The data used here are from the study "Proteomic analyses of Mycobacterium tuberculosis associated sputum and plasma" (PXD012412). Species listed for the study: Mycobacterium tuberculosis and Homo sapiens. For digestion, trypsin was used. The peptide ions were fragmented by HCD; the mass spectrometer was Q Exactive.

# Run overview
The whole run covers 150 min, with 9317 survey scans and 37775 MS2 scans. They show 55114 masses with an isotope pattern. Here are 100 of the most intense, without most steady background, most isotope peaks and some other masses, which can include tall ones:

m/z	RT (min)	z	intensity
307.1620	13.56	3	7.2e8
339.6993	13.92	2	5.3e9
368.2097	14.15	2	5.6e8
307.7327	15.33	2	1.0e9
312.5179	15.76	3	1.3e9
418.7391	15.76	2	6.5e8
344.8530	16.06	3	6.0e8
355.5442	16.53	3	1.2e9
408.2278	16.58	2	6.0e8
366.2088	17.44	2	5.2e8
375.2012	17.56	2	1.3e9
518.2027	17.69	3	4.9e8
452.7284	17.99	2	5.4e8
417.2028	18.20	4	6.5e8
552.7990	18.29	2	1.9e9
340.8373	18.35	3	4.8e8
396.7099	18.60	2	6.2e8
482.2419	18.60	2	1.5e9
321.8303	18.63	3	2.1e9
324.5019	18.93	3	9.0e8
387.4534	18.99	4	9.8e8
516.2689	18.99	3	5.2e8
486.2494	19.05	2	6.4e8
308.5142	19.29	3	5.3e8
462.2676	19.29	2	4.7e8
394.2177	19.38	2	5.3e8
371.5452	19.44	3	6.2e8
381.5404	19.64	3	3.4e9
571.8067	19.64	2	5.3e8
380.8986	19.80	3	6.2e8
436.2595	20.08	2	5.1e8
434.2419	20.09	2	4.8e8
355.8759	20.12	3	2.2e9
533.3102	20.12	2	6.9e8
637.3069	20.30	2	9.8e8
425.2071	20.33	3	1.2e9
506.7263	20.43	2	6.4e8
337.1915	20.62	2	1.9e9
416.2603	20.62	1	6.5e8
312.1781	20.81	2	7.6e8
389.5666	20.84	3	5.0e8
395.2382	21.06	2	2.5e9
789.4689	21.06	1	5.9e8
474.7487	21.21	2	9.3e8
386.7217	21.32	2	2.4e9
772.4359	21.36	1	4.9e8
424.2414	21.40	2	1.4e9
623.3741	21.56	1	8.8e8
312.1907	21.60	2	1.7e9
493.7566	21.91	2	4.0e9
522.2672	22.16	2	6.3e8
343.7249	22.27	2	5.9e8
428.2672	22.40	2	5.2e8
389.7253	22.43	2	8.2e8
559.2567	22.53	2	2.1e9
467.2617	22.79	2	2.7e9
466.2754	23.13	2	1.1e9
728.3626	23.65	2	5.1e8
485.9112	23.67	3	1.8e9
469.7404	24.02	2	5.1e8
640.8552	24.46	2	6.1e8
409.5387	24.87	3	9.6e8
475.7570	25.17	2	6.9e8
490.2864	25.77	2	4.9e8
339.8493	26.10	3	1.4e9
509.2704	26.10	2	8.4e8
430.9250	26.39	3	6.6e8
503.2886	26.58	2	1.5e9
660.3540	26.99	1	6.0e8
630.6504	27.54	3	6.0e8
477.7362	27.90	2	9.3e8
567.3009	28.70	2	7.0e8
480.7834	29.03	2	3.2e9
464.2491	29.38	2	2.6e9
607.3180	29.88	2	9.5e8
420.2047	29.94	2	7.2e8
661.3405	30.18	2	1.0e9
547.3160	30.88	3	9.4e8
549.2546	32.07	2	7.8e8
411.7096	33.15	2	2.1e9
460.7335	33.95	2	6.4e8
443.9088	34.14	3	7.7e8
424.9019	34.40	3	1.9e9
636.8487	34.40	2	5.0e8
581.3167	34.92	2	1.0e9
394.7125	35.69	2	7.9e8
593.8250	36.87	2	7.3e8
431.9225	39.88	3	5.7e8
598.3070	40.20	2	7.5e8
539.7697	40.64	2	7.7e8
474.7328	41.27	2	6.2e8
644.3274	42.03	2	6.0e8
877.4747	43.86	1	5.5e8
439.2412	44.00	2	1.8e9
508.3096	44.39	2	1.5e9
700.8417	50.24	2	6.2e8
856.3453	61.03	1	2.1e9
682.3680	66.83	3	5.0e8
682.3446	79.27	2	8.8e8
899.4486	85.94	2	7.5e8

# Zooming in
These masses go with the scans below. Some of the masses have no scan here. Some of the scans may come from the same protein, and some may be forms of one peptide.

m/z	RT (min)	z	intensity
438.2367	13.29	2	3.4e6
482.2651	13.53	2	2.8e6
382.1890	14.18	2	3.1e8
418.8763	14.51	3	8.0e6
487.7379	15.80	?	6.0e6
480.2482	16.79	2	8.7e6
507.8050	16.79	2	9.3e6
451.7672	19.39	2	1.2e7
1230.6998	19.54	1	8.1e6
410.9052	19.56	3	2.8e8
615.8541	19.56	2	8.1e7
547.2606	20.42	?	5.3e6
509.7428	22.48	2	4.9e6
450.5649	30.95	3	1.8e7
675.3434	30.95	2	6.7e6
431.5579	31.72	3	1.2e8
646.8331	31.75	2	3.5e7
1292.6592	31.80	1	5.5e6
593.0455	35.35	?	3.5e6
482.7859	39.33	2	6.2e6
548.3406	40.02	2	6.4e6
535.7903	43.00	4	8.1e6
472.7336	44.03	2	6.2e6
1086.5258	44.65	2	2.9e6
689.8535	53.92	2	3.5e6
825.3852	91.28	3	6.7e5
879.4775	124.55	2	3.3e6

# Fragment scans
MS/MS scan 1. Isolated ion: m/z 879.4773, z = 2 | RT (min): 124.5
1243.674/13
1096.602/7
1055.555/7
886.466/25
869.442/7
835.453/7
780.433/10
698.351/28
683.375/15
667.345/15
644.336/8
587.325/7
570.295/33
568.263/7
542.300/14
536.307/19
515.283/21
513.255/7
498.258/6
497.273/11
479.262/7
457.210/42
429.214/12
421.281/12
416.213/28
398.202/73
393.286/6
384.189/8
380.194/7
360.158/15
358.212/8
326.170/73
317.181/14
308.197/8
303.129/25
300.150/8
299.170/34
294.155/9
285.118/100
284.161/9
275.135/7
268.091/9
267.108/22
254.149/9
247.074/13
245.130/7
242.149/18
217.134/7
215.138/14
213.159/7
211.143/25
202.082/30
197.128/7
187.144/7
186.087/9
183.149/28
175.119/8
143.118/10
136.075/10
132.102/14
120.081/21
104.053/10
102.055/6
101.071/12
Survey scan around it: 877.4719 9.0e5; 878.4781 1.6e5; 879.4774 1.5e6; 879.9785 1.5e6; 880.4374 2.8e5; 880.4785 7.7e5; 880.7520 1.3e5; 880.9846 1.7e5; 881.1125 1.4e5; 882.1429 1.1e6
Possible identities:
- NSTIVFPLPIDMLQGI (99%)
From: Stomatin (STOM, P27105)
Marked peaks:
101.071 imm Q
104.053 imm M
120.081 imm F
132.102 y1
202.082 b2
275.135 a3
285.118 b3-H2O
299.170 y3-H2O
303.129 b3
308.197 internal-PLP
317.181 y3
326.170 internal-PID
358.212 internal-FPL
360.158 internal-IDM
398.202 b4-H2O
416.213 b4
421.281 internal-PLPI
457.210 internal-PIDM
497.273 b5-H2O
498.258 b5-NH3
515.283 b5
536.307 internal-PLPID
570.295 internal-PIDML
644.336 b6-H2O
667.345 internal-PLPIDM
698.351 internal-PIDMLQ
869.442 y8-NH3
886.466 y8
1096.602 y10
1243.674 y11

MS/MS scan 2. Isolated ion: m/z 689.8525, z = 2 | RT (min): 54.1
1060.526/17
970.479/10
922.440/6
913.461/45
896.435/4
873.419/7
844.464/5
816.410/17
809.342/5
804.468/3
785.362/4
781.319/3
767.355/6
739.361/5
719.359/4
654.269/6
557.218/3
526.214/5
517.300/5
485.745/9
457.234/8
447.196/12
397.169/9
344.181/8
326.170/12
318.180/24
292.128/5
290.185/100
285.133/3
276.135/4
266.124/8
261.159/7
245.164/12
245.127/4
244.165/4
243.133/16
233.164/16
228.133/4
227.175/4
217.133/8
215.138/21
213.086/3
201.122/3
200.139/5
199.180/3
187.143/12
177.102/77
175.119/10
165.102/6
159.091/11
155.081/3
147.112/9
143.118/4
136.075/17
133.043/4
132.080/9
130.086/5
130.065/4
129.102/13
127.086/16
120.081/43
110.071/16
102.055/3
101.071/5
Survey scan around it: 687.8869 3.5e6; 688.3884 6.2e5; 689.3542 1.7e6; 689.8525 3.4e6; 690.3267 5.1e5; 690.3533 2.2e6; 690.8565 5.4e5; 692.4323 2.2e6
Possible identities: unassigned

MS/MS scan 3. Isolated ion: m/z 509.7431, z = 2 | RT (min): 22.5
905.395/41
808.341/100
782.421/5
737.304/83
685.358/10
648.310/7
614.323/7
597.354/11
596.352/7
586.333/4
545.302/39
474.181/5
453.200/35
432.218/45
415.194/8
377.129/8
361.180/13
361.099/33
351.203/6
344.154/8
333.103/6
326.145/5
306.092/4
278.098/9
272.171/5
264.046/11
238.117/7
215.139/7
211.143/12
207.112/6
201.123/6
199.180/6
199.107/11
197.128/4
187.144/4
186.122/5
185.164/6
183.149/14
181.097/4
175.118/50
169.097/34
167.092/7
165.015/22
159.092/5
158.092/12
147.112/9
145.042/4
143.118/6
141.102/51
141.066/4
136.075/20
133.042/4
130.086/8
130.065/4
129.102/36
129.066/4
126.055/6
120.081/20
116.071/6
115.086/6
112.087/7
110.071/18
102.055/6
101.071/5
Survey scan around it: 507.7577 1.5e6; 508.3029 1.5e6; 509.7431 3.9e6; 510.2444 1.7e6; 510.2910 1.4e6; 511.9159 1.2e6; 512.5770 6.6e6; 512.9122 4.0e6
Possible identities:
- LPAC(+57.02)C(+57.02)LER (90%)
From: Voltage-dependent T-type calcium channel subunit alpha-1G (CACNA1G, O43497)
Marked peaks:
102.055 imm E
112.087 imm R-NH3
133.042 imm C(cam)
158.092 y1-NH3
175.118 y1
183.149 a2
211.143 b2
453.200 y7++
737.304 y5
808.341 y6
905.395 y7

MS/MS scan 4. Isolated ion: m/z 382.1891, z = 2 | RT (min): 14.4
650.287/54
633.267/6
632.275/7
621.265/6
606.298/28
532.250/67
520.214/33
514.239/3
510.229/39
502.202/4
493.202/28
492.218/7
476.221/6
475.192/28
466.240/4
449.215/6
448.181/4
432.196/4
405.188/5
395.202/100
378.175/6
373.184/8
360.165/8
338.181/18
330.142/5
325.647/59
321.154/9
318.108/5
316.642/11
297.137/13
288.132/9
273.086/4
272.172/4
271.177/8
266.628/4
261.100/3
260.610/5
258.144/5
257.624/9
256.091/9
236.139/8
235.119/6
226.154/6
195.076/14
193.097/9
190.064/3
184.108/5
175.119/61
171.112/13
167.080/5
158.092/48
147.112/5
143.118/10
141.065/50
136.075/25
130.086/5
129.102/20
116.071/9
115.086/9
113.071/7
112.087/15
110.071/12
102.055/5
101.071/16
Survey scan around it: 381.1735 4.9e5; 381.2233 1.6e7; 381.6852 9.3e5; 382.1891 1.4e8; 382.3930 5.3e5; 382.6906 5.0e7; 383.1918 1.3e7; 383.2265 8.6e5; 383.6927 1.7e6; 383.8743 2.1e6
Possible identities:
- LGM(+15.99)SSPR (90%)
From: 1-phosphatidylinositol 4,5-bisphosphate phosphodiesterase eta-1 (PLCH1, Q4KWH8)
Marked peaks:
112.087 imm R-NH3
143.118 a2
158.092 y1-NH3
171.112 b2
175.119 y1
272.172 y2
288.132 y5-H2O++
297.137 y5++
316.642 y6-H2O++
325.647 y6++
373.184 precursor-H2O++
405.188 b4
492.218 b5
632.275 y6-H2O
633.267 y6-NH3
650.287 y6

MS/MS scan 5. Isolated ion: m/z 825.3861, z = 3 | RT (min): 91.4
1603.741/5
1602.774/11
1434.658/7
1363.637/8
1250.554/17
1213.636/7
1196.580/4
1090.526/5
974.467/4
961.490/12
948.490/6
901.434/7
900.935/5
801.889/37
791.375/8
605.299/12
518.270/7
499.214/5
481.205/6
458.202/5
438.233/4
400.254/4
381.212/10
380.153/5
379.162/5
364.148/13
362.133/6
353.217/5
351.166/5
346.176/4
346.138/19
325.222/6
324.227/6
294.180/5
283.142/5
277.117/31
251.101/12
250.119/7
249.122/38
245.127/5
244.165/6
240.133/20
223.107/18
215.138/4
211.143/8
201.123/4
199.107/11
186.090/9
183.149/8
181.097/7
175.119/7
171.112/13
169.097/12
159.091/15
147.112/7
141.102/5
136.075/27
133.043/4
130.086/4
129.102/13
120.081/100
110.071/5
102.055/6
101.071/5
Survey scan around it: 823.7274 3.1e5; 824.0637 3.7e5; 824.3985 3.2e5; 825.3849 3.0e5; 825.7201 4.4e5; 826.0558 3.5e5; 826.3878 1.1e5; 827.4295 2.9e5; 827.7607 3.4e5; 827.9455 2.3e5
Possible identities:
- FESYFPTPAALC(+57.02)EGLWSHSFK (99%)
From: Folate receptor gamma (FOLR3, P41439)
Marked peaks:
102.055 imm E
110.071 imm H
120.081 imm F
129.102 y1-H2O
130.086 y1-NH3
133.043 imm C(cam)
136.075 imm Y
141.102 internal-PA-CO
147.112 y1
159.091 imm W
169.097 internal-PA
171.112 internal-GL
181.097 internal-PT-H2O
199.107 internal-PT
223.107 internal-SY-CO
240.133 internal-PAA
245.127 internal-FP
249.122 a2
251.101 internal-SY
277.117 b2
294.180 y2
346.138 b3-H2O
346.176 internal-FPT
353.217 internal-PAAL
364.148 b3
381.212 y3
438.233 internal-PTPAA
518.270 y4
605.299 y5
791.375 y6
801.889 y14++
900.935 y16++
901.434 y16++ 13C
961.490 y8
974.467 y17++
1090.526 y9
1250.554 y10
1363.637 y11
1602.774 y14

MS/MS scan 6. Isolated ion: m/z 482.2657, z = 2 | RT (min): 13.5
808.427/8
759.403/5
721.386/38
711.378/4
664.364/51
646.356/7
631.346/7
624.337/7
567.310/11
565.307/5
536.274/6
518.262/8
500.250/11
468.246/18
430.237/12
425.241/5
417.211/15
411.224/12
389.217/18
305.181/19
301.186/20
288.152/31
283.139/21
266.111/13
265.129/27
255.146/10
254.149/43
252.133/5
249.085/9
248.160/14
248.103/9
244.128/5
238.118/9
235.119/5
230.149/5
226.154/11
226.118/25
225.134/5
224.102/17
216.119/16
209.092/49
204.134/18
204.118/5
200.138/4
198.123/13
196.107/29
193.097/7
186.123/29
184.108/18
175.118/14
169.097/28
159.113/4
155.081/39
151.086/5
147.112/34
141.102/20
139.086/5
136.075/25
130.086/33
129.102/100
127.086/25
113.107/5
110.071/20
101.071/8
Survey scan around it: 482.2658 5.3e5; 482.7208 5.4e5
Possible identities:
- NK(+57.02)PGVYTK (45%)
- (+57.02)-NKPGVYTK (30%)
From: Serine protease 1 (PRSS1, P00760, Bos taurus) (or a close relative), a common contaminant, if the peptide is right
Marked peaks (top candidate):
129.102 y1-H2O
130.086 y1-NH3
136.075 imm Y
147.112 y1
230.149 y2-H2O
248.160 y2
254.149 internal-PGV
283.139 b2-NH3
411.224 y3
417.211 internal-PGVY
425.241 y7++
518.262 internal-PGVYT
536.274 b5-NH3
567.310 y5
646.356 y6-H2O
664.364 y6

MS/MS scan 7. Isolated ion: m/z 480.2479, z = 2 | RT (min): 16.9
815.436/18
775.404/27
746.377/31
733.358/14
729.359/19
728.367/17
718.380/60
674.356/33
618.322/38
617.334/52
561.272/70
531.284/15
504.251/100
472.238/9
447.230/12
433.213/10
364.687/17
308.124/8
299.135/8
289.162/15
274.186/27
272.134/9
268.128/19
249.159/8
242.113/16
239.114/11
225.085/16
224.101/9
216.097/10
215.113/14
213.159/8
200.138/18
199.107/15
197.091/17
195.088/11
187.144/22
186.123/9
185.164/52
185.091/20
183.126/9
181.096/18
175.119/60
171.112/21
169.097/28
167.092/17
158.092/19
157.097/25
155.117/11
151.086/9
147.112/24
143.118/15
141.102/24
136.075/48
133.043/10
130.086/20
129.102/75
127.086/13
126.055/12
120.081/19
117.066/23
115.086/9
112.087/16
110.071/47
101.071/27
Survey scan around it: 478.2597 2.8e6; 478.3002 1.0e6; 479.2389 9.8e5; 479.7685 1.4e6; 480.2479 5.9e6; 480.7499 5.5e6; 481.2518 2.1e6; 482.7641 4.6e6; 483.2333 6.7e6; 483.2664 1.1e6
Possible identities:
- LNDLSGAGGR (85%)
From: Voltage-dependent T-type calcium channel subunit alpha-1G (CACNA1G, O43497)
Marked peaks:
112.087 imm R-NH3
158.092 y1-NH3
175.119 y1
200.138 a2
215.113 y2-NH3
216.097 internal-SGA
272.134 y3-NH3
289.162 y3
504.251 y6
617.334 y7

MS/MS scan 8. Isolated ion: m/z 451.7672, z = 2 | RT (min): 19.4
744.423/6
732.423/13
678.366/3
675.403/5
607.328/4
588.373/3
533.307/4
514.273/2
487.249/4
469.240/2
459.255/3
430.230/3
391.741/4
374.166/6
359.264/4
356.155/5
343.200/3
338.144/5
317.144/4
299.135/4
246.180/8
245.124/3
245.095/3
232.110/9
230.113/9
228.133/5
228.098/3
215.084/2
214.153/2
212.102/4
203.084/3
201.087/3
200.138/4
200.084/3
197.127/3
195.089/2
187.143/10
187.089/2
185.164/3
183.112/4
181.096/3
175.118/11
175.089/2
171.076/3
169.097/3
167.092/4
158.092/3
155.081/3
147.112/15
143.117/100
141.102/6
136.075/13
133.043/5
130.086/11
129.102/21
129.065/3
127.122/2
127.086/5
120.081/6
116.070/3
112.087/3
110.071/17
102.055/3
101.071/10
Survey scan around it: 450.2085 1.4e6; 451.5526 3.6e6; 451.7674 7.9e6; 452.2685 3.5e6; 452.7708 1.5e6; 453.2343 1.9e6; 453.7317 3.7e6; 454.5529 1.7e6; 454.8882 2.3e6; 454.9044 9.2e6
Possible identities:
- (+57.02)-LGSTQIVK (85%)
From: BPI fold-containing family B member 1 (BPIFB1, Q8TDL5)
Marked peaks:
101.071 imm Q
129.102 y1-H2O
130.086 y1-NH3
143.117 a1
147.112 y1
200.138 a2
228.133 b2
246.180 y2
299.135 internal-STQ-H2O
317.144 internal-STQ
359.264 y3
374.166 internal-GSTQ
430.230 internal-STQI
588.373 y5
675.403 y6
732.423 y7

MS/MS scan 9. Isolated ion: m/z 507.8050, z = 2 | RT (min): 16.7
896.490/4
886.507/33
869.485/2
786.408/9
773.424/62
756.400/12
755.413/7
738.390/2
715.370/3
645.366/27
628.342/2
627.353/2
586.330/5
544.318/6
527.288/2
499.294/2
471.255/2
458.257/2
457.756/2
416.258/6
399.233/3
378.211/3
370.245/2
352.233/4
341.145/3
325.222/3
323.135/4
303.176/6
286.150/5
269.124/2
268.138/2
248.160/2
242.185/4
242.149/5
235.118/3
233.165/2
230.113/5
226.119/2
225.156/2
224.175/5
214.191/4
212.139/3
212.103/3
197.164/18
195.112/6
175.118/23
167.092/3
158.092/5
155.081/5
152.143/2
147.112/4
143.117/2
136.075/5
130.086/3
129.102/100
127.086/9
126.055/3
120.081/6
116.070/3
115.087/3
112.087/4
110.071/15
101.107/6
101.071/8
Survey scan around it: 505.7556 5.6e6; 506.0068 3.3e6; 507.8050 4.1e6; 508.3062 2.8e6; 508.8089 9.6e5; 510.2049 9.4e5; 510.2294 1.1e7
Possible identities:
- KIQTQLQR (99%)
From: Aminopeptidase N (ANPEP, P15144)
Marked peaks:
101.071 imm Q
101.107 a1
112.087 imm R-NH3
158.092 y1-NH3
175.118 y1
212.103 internal-QT-H2O
214.191 a2
224.175 b2-H2O
225.156 b2-NH3
230.113 internal-QT
242.149 internal-IQ
242.185 b2
286.150 y2-NH3
303.176 y2
352.233 b3-H2O
370.245 b3
378.211 y6-H2O++
399.233 y3-NH3
416.258 y3
471.255 internal-IQTQ
499.294 precursor-NH3++
527.288 y4-NH3
544.318 y4
627.353 y5-H2O
628.342 y5-NH3
645.366 y5
755.413 y6-H2O
756.400 y6-NH3
773.424 y6
869.485 y7-NH3
886.507 y7

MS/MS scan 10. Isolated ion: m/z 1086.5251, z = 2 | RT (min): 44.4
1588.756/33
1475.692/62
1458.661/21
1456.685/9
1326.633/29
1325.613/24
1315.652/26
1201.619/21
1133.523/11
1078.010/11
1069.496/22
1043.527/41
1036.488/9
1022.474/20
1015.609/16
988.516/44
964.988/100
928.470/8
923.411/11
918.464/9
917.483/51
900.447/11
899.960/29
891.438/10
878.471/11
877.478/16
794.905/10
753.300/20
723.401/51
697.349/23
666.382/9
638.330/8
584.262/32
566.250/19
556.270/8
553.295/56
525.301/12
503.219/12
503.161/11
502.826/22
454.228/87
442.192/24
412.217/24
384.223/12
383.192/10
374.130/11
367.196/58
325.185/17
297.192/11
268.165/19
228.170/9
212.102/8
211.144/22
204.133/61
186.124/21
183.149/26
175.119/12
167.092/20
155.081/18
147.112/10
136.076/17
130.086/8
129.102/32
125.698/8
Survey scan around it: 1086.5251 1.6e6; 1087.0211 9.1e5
Possible identities:
- GDSGGPLLC(+57.02)NNVAH(+57.02)GIVSYGK (90%)
From: Cathepsin G (CTSG, P08311)
Marked peaks:
129.102 y1-H2O
130.086 y1-NH3
136.076 imm Y
147.112 y1
155.081 internal-GP
183.149 internal-PL-CO
186.124 y2-H2O
204.133 y2
211.144 internal-PL
212.102 internal-GGP
268.165 internal-GPL
325.185 internal-GGPL
367.196 y3
374.130 b5
454.228 y4
553.295 y5
556.270 a7
566.250 b7-H2O
584.262 b7
666.382 y6
697.349 b8
723.401 y7
794.905 y14++
891.438 y16-NH3++
899.960 y16++
900.447 y8-NH3
917.483 y8
928.470 y17++
988.516 y9
1078.010 precursor-NH3++
1201.619 y11
1315.652 y12
1458.661 y13-NH3
1475.692 y13

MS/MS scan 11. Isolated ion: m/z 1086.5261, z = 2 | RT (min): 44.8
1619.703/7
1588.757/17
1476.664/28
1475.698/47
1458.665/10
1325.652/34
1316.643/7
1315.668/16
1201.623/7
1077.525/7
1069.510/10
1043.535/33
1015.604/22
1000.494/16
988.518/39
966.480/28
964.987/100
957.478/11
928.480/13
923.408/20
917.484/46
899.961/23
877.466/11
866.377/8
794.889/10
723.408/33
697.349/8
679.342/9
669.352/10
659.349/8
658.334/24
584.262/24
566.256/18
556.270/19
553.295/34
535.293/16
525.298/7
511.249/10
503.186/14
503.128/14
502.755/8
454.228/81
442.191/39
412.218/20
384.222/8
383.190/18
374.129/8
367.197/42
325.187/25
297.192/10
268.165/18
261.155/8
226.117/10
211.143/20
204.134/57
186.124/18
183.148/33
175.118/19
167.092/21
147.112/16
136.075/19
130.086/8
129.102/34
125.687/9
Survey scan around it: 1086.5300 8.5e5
The same precursor as scan 10 and at about the same time. The peaks in common include scan 10's y8, y9, y11, y12, y13, y14++, y16++ and y17++.
Possible identities:
- GDSGGPLLC(+57.02)NNVAH(+57.02)GIVSYGK (75%)
From: Cathepsin G (CTSG, P08311), if the peptide is right
Marked peaks:
129.102 y1-H2O
130.086 y1-NH3
136.075 imm Y
147.112 y1
183.148 internal-PL-CO
186.124 y2-H2O
204.134 y2
211.143 internal-PL
268.165 internal-GPL
325.187 internal-GGPL
367.197 y3
374.129 b5
454.228 y4
535.293 y5-H2O
553.295 y5
556.270 a7
566.256 b7-H2O
584.262 b7
658.334 y12++
669.352 a8
679.342 b8-H2O
697.349 b8
723.408 y7
794.889 y14++
899.961 y16++
917.484 y8
928.480 y17++
988.518 y9
1000.494 y19++
1077.525 precursor-H2O++
1201.623 y11
1315.668 y12
1458.665 y13-NH3
1475.698 y13
1588.757 y14

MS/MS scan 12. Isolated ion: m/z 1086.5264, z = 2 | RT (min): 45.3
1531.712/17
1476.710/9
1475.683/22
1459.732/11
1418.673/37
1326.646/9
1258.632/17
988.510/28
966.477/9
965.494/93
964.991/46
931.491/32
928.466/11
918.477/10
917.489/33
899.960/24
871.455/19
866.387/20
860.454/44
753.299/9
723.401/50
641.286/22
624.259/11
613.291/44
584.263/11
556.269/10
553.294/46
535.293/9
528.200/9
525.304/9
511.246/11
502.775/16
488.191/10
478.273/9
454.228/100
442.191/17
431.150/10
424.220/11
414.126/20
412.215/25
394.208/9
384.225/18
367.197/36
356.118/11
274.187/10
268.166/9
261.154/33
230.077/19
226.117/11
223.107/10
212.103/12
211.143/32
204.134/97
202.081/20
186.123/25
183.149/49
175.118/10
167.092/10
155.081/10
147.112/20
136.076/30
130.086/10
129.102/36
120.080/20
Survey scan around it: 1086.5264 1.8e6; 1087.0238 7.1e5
Same precursor as scan 10. A modification may sit on another residue here, which would move the fragments between the two sites. Recurring here: scan 10's y1, y2, y3, y4, y5 and y7.
Possible identities:
- GD(+57.02)SGGPLLC(+57.02)NNVAHGIVSYGK (50%)
- (+57.02)-GDSGGPLLC(+57.02)NNVAHGIVSYGK (20%)
From: Cathepsin G (CTSG, P08311), if the peptide is right
Marked peaks (top candidate):
129.102 y1-H2O
130.086 y1-NH3
136.076 imm Y
147.112 y1
155.081 internal-GP
183.149 internal-PL-CO
186.123 y2-H2O
202.081 a2
204.134 y2
211.143 internal-PL
212.103 internal-GGP
230.077 b2
268.166 internal-GPL
356.118 b4-H2O
367.197 y3
431.150 b5
454.228 y4
488.191 internal-C(+57.02)NNV
528.200 b6
535.293 y5-H2O
553.294 y5
613.291 a7
641.286 b7
723.401 y7
860.454 y8
871.455 y16++
899.960 y17++
928.466 y18++
931.491 y9
1258.632 y12
1418.673 y13

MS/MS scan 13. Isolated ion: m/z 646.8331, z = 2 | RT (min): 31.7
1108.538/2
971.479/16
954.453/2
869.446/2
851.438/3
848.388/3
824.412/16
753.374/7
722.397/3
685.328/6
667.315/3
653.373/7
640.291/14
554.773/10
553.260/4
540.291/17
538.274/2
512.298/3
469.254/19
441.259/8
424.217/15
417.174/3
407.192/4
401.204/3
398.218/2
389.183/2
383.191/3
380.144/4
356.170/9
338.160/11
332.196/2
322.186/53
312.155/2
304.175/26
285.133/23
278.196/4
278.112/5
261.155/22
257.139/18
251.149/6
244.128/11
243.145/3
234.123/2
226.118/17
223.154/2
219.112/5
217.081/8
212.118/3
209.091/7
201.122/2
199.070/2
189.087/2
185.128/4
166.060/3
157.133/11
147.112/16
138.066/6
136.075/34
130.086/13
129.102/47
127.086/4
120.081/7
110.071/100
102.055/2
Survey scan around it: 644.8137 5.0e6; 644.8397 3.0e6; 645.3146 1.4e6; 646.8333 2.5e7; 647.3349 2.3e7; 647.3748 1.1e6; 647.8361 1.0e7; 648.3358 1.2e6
Possible identities:
- ALHFAISEYNK (99%)
From: Cystatin-S (CST4, P01036) (or a close relative)
Marked peaks:
102.055 imm E
110.071 imm H
120.081 imm F
129.102 y1-H2O
130.086 y1-NH3
136.075 imm Y
147.112 y1
157.133 a2
185.128 b2
189.087 internal-SE-CO
199.070 internal-SE-H2O
201.122 internal-IS
217.081 internal-SE
219.112 internal-FA
223.154 internal-LH-CO
243.145 y2-H2O
244.128 y2-NH3
251.149 internal-LH
257.139 internal-HF-CO
261.155 y2
278.112 internal-YN
285.133 internal-HF
304.175 b3-H2O
322.186 b3
332.196 internal-FAI
356.170 internal-HFA
380.144 internal-SEY
398.218 internal-LHF
401.204 internal-AISE
407.192 y3-NH3
424.217 y3
441.259 a4
469.254 b4
512.298 a5
540.291 b5
553.260 y4
554.773 y9++
640.291 y5
653.373 b6
722.397 b7-H2O
753.374 y6
824.412 y7
851.438 b8-H2O
869.446 b8
954.453 y8-NH3
971.479 y8
1108.538 y9

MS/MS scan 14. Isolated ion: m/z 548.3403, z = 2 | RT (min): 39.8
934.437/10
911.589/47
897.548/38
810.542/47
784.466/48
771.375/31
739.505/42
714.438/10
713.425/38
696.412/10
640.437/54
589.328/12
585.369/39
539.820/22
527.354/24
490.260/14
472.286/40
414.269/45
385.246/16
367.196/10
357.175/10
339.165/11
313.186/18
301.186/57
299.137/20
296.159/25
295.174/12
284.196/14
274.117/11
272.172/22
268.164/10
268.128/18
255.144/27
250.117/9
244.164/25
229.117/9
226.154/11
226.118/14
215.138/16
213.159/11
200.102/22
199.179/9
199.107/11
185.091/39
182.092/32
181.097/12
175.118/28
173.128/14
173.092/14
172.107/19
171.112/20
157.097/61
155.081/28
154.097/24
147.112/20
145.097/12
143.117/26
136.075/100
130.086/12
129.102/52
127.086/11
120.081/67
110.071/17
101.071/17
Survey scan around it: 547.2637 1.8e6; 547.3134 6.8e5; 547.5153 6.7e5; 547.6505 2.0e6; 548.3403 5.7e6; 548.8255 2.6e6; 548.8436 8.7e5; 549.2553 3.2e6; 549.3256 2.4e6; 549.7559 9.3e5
Possible identities:
- SPTAVLILGPK (99%)
From: BPI fold-containing family B member 1 (BPIFB1, Q8TDL5)
Marked peaks:
129.102 y1-H2O
130.086 y1-NH3
147.112 y1
157.097 a2
185.091 b2
226.154 y2-H2O
244.164 y2
268.128 b3-H2O
268.164 internal-LGP
284.196 internal-AVL
301.186 y3
339.165 b4-H2O
357.175 b4
385.246 internal-TAVL
414.269 y4
527.354 y5
640.437 y6
739.505 y7
810.542 y8
911.589 y9

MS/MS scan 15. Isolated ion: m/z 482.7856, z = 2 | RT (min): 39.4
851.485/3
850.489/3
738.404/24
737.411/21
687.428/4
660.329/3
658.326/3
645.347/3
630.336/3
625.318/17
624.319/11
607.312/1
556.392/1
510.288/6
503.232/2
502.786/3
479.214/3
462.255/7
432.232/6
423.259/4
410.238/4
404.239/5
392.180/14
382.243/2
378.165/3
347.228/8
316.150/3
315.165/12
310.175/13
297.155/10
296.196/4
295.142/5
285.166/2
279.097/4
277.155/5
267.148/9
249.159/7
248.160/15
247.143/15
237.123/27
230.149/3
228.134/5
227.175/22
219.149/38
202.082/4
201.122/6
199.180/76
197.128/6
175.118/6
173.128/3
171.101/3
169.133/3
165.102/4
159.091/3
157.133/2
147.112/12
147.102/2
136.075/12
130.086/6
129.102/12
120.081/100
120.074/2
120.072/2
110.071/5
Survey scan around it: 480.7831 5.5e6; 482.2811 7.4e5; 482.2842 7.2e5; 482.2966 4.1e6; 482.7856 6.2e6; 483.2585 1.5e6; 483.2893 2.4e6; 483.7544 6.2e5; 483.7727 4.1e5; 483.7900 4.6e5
Possible identities:
- ILIDSIYK (99%)
From: 1-phosphatidylinositol 4,5-bisphosphate phosphodiesterase eta-1 (PLCH1, Q4KWH8)
Marked peaks:
129.102 y1-H2O
130.086 y1-NH3
136.075 imm Y
147.112 y1
199.180 a2
227.175 b2
310.175 y2
316.150 internal-IDS
423.259 y3
479.214 internal-DSIY
510.288 y4
607.312 y5-H2O
625.318 y5
738.404 y6
851.485 y7

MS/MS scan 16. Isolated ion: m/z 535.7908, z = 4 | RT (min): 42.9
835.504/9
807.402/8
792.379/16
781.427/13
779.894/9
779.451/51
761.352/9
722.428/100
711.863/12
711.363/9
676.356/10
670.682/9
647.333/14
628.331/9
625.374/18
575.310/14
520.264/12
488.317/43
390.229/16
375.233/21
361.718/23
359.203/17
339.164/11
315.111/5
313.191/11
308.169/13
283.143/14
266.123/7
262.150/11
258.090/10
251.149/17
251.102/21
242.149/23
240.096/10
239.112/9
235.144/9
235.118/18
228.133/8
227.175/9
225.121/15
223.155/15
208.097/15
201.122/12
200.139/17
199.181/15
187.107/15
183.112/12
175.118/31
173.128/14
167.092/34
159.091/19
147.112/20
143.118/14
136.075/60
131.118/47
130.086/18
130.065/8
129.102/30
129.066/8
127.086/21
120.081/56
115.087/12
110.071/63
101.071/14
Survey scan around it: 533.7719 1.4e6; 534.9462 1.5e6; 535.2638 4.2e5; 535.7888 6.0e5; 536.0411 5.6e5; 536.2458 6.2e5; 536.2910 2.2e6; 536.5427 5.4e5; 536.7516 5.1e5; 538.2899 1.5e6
Possible identities: no confident match

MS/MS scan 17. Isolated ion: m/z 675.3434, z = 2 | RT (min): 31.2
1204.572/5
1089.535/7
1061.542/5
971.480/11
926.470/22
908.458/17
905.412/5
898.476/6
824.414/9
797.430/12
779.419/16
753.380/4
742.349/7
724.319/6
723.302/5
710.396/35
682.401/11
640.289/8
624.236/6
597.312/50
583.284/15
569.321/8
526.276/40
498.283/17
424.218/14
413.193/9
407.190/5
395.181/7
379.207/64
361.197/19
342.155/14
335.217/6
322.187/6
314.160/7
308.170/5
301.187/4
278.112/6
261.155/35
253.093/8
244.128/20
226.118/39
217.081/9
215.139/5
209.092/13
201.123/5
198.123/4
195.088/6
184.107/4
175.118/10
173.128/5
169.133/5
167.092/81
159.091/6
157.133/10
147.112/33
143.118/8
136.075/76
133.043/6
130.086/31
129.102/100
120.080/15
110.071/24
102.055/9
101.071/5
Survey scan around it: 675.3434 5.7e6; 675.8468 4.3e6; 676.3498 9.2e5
Relative to scan 13, this peptide measures about 57.02 Da heavier. The peaks in common include scan 13's y1, y2, y3, y5, y6, y7 and y8. Shifted by that mass: scan 13's b3 to 379.207, b4 to 526.276, b5 to 597.312, b6 to 710.396, b8 to 926.470.
Possible identities:
- ALH(+57.02)FAISEYNK (90%)
From: Cystatin-S (CST4, P01036) (or a close relative)
Marked peaks:
102.055 imm E
110.071 imm H
120.080 imm F
129.102 y1-H2O
130.086 y1-NH3
136.075 imm Y
147.112 y1
157.133 a2
173.128 internal-IS-CO
201.123 internal-IS
217.081 internal-SE
244.128 y2-NH3
261.155 y2
278.112 internal-YN
308.170 internal-LH(+57.02)
314.160 internal-H(+57.02)F-CO
342.155 internal-H(+57.02)F
361.197 b3-H2O
379.207 b3
407.190 y3-NH3
413.193 internal-H(+57.02)FA
424.218 y3
498.283 a4
526.276 b4
569.321 a5
583.284 y9++
597.312 b5
640.289 y5
682.401 a6
710.396 b6
753.380 y6
779.419 b7-H2O
797.430 b7
824.414 y7
898.476 a8
908.458 b8-H2O
926.470 b8
971.480 y8
1061.542 a9
1089.535 b9

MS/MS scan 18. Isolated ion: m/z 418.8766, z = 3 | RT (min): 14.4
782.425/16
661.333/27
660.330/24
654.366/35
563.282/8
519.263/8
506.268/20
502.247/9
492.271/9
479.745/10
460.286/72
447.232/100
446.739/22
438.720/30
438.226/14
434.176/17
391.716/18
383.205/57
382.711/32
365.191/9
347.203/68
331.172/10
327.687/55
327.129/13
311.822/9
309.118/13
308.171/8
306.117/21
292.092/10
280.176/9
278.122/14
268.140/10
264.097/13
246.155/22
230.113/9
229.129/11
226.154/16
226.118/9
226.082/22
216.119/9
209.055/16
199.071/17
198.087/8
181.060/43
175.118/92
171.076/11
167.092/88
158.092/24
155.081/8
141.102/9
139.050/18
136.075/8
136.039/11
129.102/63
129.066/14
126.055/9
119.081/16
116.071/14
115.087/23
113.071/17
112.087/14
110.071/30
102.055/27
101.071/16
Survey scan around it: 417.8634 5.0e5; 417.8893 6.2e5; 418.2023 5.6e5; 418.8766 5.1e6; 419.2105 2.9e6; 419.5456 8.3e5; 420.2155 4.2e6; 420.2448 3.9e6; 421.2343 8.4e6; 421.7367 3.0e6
Possible identities:
- ENTQQH(+57.02)ITAR (90%)
From: Cathepsin G (CTSG, P08311)
Marked peaks:
101.071 imm Q
102.055 a1
110.071 imm H
112.087 imm R-NH3
158.092 y1-NH3
175.118 y1
226.082 b2-H2O
229.129 y2-NH3
230.113 internal-TQ
246.155 y2
280.176 internal-H(+57.02)I-CO
308.171 internal-H(+57.02)I
327.129 b3-H2O
327.687 y5++
347.203 y3
382.711 y6-H2O++
383.205 y6-NH3++
391.716 y6++
446.739 y7-H2O++
447.232 y7-NH3++
460.286 y4
506.268 y8++
654.366 y5
782.425 y6

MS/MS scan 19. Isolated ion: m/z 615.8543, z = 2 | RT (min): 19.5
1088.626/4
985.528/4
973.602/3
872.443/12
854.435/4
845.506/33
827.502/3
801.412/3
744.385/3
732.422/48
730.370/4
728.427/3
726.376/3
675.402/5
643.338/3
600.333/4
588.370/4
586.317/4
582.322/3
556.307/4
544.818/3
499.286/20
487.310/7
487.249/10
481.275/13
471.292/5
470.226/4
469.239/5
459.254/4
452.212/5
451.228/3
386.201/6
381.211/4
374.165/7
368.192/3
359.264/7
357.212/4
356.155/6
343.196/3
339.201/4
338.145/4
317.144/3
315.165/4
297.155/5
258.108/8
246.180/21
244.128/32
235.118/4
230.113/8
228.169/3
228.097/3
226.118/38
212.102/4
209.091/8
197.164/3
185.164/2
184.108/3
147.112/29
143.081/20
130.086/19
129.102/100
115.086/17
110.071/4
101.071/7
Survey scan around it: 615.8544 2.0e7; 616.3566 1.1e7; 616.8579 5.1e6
Relative to scan 8, this peptide measures about 328.17 Da heavier. Shared peaks include that scan's y1, y2, y3, y5, y6 and y7. Moved by the same mass: that scan's b2 to 556.307 (b6 here).
Possible identities:
- AADKLGSTQIVK (99%)
From: BPI fold-containing family B member 1 (BPIFB1, Q8TDL5)
Marked peaks:
101.071 imm Q
115.086 a2
129.102 y1-H2O
130.086 y1-NH3
143.081 b2
147.112 y1
228.169 y2-H2O
230.113 a3
244.128 internal-DK
246.180 y2
258.108 b3
315.165 internal-ADK
317.144 internal-STQ
343.196 internal-TQI
357.212 internal-DKL
359.264 y3
368.192 b4-H2O
374.165 internal-GSTQ
386.201 b4
471.292 a5
481.275 b5-H2O
499.286 b5
544.818 y10++
556.307 b6
588.370 y5
643.338 b7
675.402 y6
726.376 b8-H2O
732.422 y7
744.385 b8
827.502 y8-H2O
845.506 y8
854.435 b9-H2O
872.443 b9
973.602 y9
985.528 b10
1088.626 y10

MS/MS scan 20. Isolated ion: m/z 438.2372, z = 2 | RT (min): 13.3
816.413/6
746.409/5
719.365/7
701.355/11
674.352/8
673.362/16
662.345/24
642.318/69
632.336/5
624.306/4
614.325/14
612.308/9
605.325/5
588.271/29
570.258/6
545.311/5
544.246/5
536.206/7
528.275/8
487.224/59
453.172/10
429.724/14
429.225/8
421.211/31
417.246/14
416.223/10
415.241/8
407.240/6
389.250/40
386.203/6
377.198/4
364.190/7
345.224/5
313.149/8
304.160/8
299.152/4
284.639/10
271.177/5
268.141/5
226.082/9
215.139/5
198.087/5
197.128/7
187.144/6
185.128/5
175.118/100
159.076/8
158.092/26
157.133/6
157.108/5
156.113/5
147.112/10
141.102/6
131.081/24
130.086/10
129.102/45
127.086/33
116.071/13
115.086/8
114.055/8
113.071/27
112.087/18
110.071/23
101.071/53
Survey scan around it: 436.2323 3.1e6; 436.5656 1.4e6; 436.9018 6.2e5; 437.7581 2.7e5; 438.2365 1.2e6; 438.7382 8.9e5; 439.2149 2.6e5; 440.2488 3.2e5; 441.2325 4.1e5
Possible identities:
- (+57.02)-RGTDTLR (50%)
From: Cathepsin G (CTSG, P08311), if the peptide is right
Marked peaks:
112.087 imm R-NH3
157.108 y1-H2O
158.092 y1-NH3
175.118 y1
271.177 y2-NH3
389.250 y3
429.724 precursor-NH3++
487.224 b4
570.258 b5-H2O
588.271 b5
605.325 y5
662.345 y6
673.362 a6
701.355 b6

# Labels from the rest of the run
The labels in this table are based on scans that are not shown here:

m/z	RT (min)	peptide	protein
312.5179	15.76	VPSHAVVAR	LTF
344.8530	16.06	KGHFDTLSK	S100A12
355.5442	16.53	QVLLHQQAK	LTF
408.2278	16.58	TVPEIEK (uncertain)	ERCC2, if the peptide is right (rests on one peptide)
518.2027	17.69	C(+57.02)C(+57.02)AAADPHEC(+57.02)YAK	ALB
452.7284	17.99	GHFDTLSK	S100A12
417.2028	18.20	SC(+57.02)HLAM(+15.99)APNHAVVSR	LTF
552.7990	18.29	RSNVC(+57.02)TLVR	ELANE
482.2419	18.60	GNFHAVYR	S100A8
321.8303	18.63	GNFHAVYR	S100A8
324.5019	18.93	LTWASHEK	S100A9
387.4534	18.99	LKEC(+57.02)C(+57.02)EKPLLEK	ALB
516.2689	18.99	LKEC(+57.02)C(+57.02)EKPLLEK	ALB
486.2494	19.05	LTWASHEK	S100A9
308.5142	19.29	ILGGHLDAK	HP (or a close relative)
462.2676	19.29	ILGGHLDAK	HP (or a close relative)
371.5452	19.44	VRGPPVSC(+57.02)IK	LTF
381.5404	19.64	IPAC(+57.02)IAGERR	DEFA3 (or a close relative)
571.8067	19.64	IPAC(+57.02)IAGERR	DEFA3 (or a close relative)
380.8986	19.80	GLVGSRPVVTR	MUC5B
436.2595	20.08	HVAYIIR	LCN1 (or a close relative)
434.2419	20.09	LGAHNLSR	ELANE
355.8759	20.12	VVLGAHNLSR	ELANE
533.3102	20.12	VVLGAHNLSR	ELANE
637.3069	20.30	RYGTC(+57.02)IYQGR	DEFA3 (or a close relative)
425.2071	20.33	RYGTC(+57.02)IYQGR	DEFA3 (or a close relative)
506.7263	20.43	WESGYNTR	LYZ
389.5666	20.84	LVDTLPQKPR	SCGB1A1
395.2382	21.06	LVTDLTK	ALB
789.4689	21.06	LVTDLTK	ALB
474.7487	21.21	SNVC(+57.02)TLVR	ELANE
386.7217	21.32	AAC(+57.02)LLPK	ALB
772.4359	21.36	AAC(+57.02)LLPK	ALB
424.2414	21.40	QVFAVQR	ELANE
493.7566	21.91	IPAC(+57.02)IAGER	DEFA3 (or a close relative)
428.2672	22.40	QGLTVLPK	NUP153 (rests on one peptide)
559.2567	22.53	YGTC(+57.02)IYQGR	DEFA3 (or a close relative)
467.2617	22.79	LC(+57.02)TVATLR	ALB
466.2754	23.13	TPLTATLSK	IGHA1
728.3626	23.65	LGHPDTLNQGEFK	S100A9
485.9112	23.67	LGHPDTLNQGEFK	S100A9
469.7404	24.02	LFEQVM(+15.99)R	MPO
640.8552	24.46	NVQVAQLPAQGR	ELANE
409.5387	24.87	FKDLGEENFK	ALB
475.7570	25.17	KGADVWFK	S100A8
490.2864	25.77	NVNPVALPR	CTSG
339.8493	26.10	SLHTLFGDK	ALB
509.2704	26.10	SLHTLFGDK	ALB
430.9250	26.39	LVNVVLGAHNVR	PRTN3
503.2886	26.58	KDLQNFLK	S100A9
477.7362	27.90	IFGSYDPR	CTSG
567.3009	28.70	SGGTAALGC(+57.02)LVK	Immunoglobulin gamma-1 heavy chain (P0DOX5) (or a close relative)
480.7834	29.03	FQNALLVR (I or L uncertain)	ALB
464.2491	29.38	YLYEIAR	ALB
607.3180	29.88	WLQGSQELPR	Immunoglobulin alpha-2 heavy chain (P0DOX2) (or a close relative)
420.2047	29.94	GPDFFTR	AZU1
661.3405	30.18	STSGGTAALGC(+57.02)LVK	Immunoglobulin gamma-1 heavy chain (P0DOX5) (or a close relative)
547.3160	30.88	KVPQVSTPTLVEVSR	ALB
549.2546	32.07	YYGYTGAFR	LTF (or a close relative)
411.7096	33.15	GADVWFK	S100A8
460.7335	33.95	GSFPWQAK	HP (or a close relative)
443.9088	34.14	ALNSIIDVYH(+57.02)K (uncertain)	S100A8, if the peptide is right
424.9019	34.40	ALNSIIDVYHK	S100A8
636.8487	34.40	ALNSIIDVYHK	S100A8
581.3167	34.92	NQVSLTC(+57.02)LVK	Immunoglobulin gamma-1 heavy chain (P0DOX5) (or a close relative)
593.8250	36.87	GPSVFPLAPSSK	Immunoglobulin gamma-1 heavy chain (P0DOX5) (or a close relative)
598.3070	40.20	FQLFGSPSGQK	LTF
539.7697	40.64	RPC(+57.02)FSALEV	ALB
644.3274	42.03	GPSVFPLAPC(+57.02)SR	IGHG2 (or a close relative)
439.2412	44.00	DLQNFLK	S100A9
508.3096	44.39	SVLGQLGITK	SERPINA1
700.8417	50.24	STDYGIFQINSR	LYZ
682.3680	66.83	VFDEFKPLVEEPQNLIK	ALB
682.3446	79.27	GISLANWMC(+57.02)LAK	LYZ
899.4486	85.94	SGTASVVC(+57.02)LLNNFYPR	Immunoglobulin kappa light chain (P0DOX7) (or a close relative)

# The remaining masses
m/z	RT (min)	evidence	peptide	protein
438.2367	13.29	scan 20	(+57.02)-RGTDTLR (uncertain)	CTSG, if the peptide is right
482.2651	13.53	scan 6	NK(+57.02)PGVYTK (only a guess)	PRSS1 of Bos taurus (or a close relative), a contaminant, if the peptide is right
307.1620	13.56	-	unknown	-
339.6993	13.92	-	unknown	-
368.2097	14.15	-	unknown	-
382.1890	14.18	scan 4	LGM(+15.99)SSPR	PLCH1
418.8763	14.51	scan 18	ENTQQH(+57.02)ITAR	CTSG
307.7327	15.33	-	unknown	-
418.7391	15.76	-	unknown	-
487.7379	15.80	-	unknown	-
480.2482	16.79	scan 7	LNDLSGAGGR	CACNA1G
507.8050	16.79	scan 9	KIQTQLQR	ANPEP
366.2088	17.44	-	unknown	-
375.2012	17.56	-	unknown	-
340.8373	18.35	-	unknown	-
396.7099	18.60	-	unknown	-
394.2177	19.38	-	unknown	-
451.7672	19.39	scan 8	(+57.02)-LGSTQIVK	BPIFB1
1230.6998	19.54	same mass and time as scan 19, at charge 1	AADKLGSTQIVK	BPIFB1
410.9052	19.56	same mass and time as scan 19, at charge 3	AADKLGSTQIVK	BPIFB1
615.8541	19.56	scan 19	AADKLGSTQIVK	BPIFB1
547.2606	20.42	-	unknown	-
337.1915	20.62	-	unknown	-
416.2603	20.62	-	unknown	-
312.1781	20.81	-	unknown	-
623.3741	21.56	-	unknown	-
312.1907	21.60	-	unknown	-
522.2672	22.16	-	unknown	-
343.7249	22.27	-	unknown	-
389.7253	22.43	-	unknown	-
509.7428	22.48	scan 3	LPAC(+57.02)C(+57.02)LER	CACNA1G
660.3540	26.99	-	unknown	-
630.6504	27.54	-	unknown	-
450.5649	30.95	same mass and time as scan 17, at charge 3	ALH(+57.02)FAISEYNK	CST4 (or a close relative)
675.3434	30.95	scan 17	ALH(+57.02)FAISEYNK	CST4 (or a close relative)
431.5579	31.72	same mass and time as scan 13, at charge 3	ALHFAISEYNK	CST4 (or a close relative)
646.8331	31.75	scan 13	ALHFAISEYNK	CST4 (or a close relative)
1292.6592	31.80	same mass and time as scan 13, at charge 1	ALHFAISEYNK	CST4 (or a close relative)
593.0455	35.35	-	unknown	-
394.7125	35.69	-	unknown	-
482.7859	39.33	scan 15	ILIDSIYK	PLCH1
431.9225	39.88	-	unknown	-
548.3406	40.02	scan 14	SPTAVLILGPK	BPIFB1
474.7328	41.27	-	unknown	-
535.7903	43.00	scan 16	unknown	-
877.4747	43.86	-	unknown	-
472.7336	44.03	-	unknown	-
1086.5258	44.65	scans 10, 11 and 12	GDSGGPLLC(+57.02)NNVAH(+57.02)GIVSYGK	CTSG
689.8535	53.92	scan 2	unknown	-
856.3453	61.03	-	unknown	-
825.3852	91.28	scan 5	FESYFPTPAALC(+57.02)EGLWSHSFK	FOLR3
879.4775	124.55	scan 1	NSTIVFPLPIDMLQGI	STOM

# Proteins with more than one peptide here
- Scans 3 and 7: 2 peptides of Voltage-dependent T-type calcium channel subunit alpha-1G (CACNA1G, O43497). These scans cover residues 22-31 and 1244-1251 of its 2377 residues.
- Scans 4 and 15: 2 peptides of 1-phosphatidylinositol 4,5-bisphosphate phosphodiesterase eta-1 (PLCH1, Q4KWH8). These scans cover residues 64-71 and 1056-1062 of its 1693 residues.
- Scans 8, 14 and 19: 3 peptides of BPI fold-containing family B member 1 (BPIFB1, Q8TDL5). These scans cover residues 24-34 and 328-339 of its 484 residues.
- Scans 10 and 18: 2 peptides of Cathepsin G (CTSG, P08311). These scans cover residues 83-92 and 199-219 of its 255 residues. Scans 11, 12 and 20 may belong here too.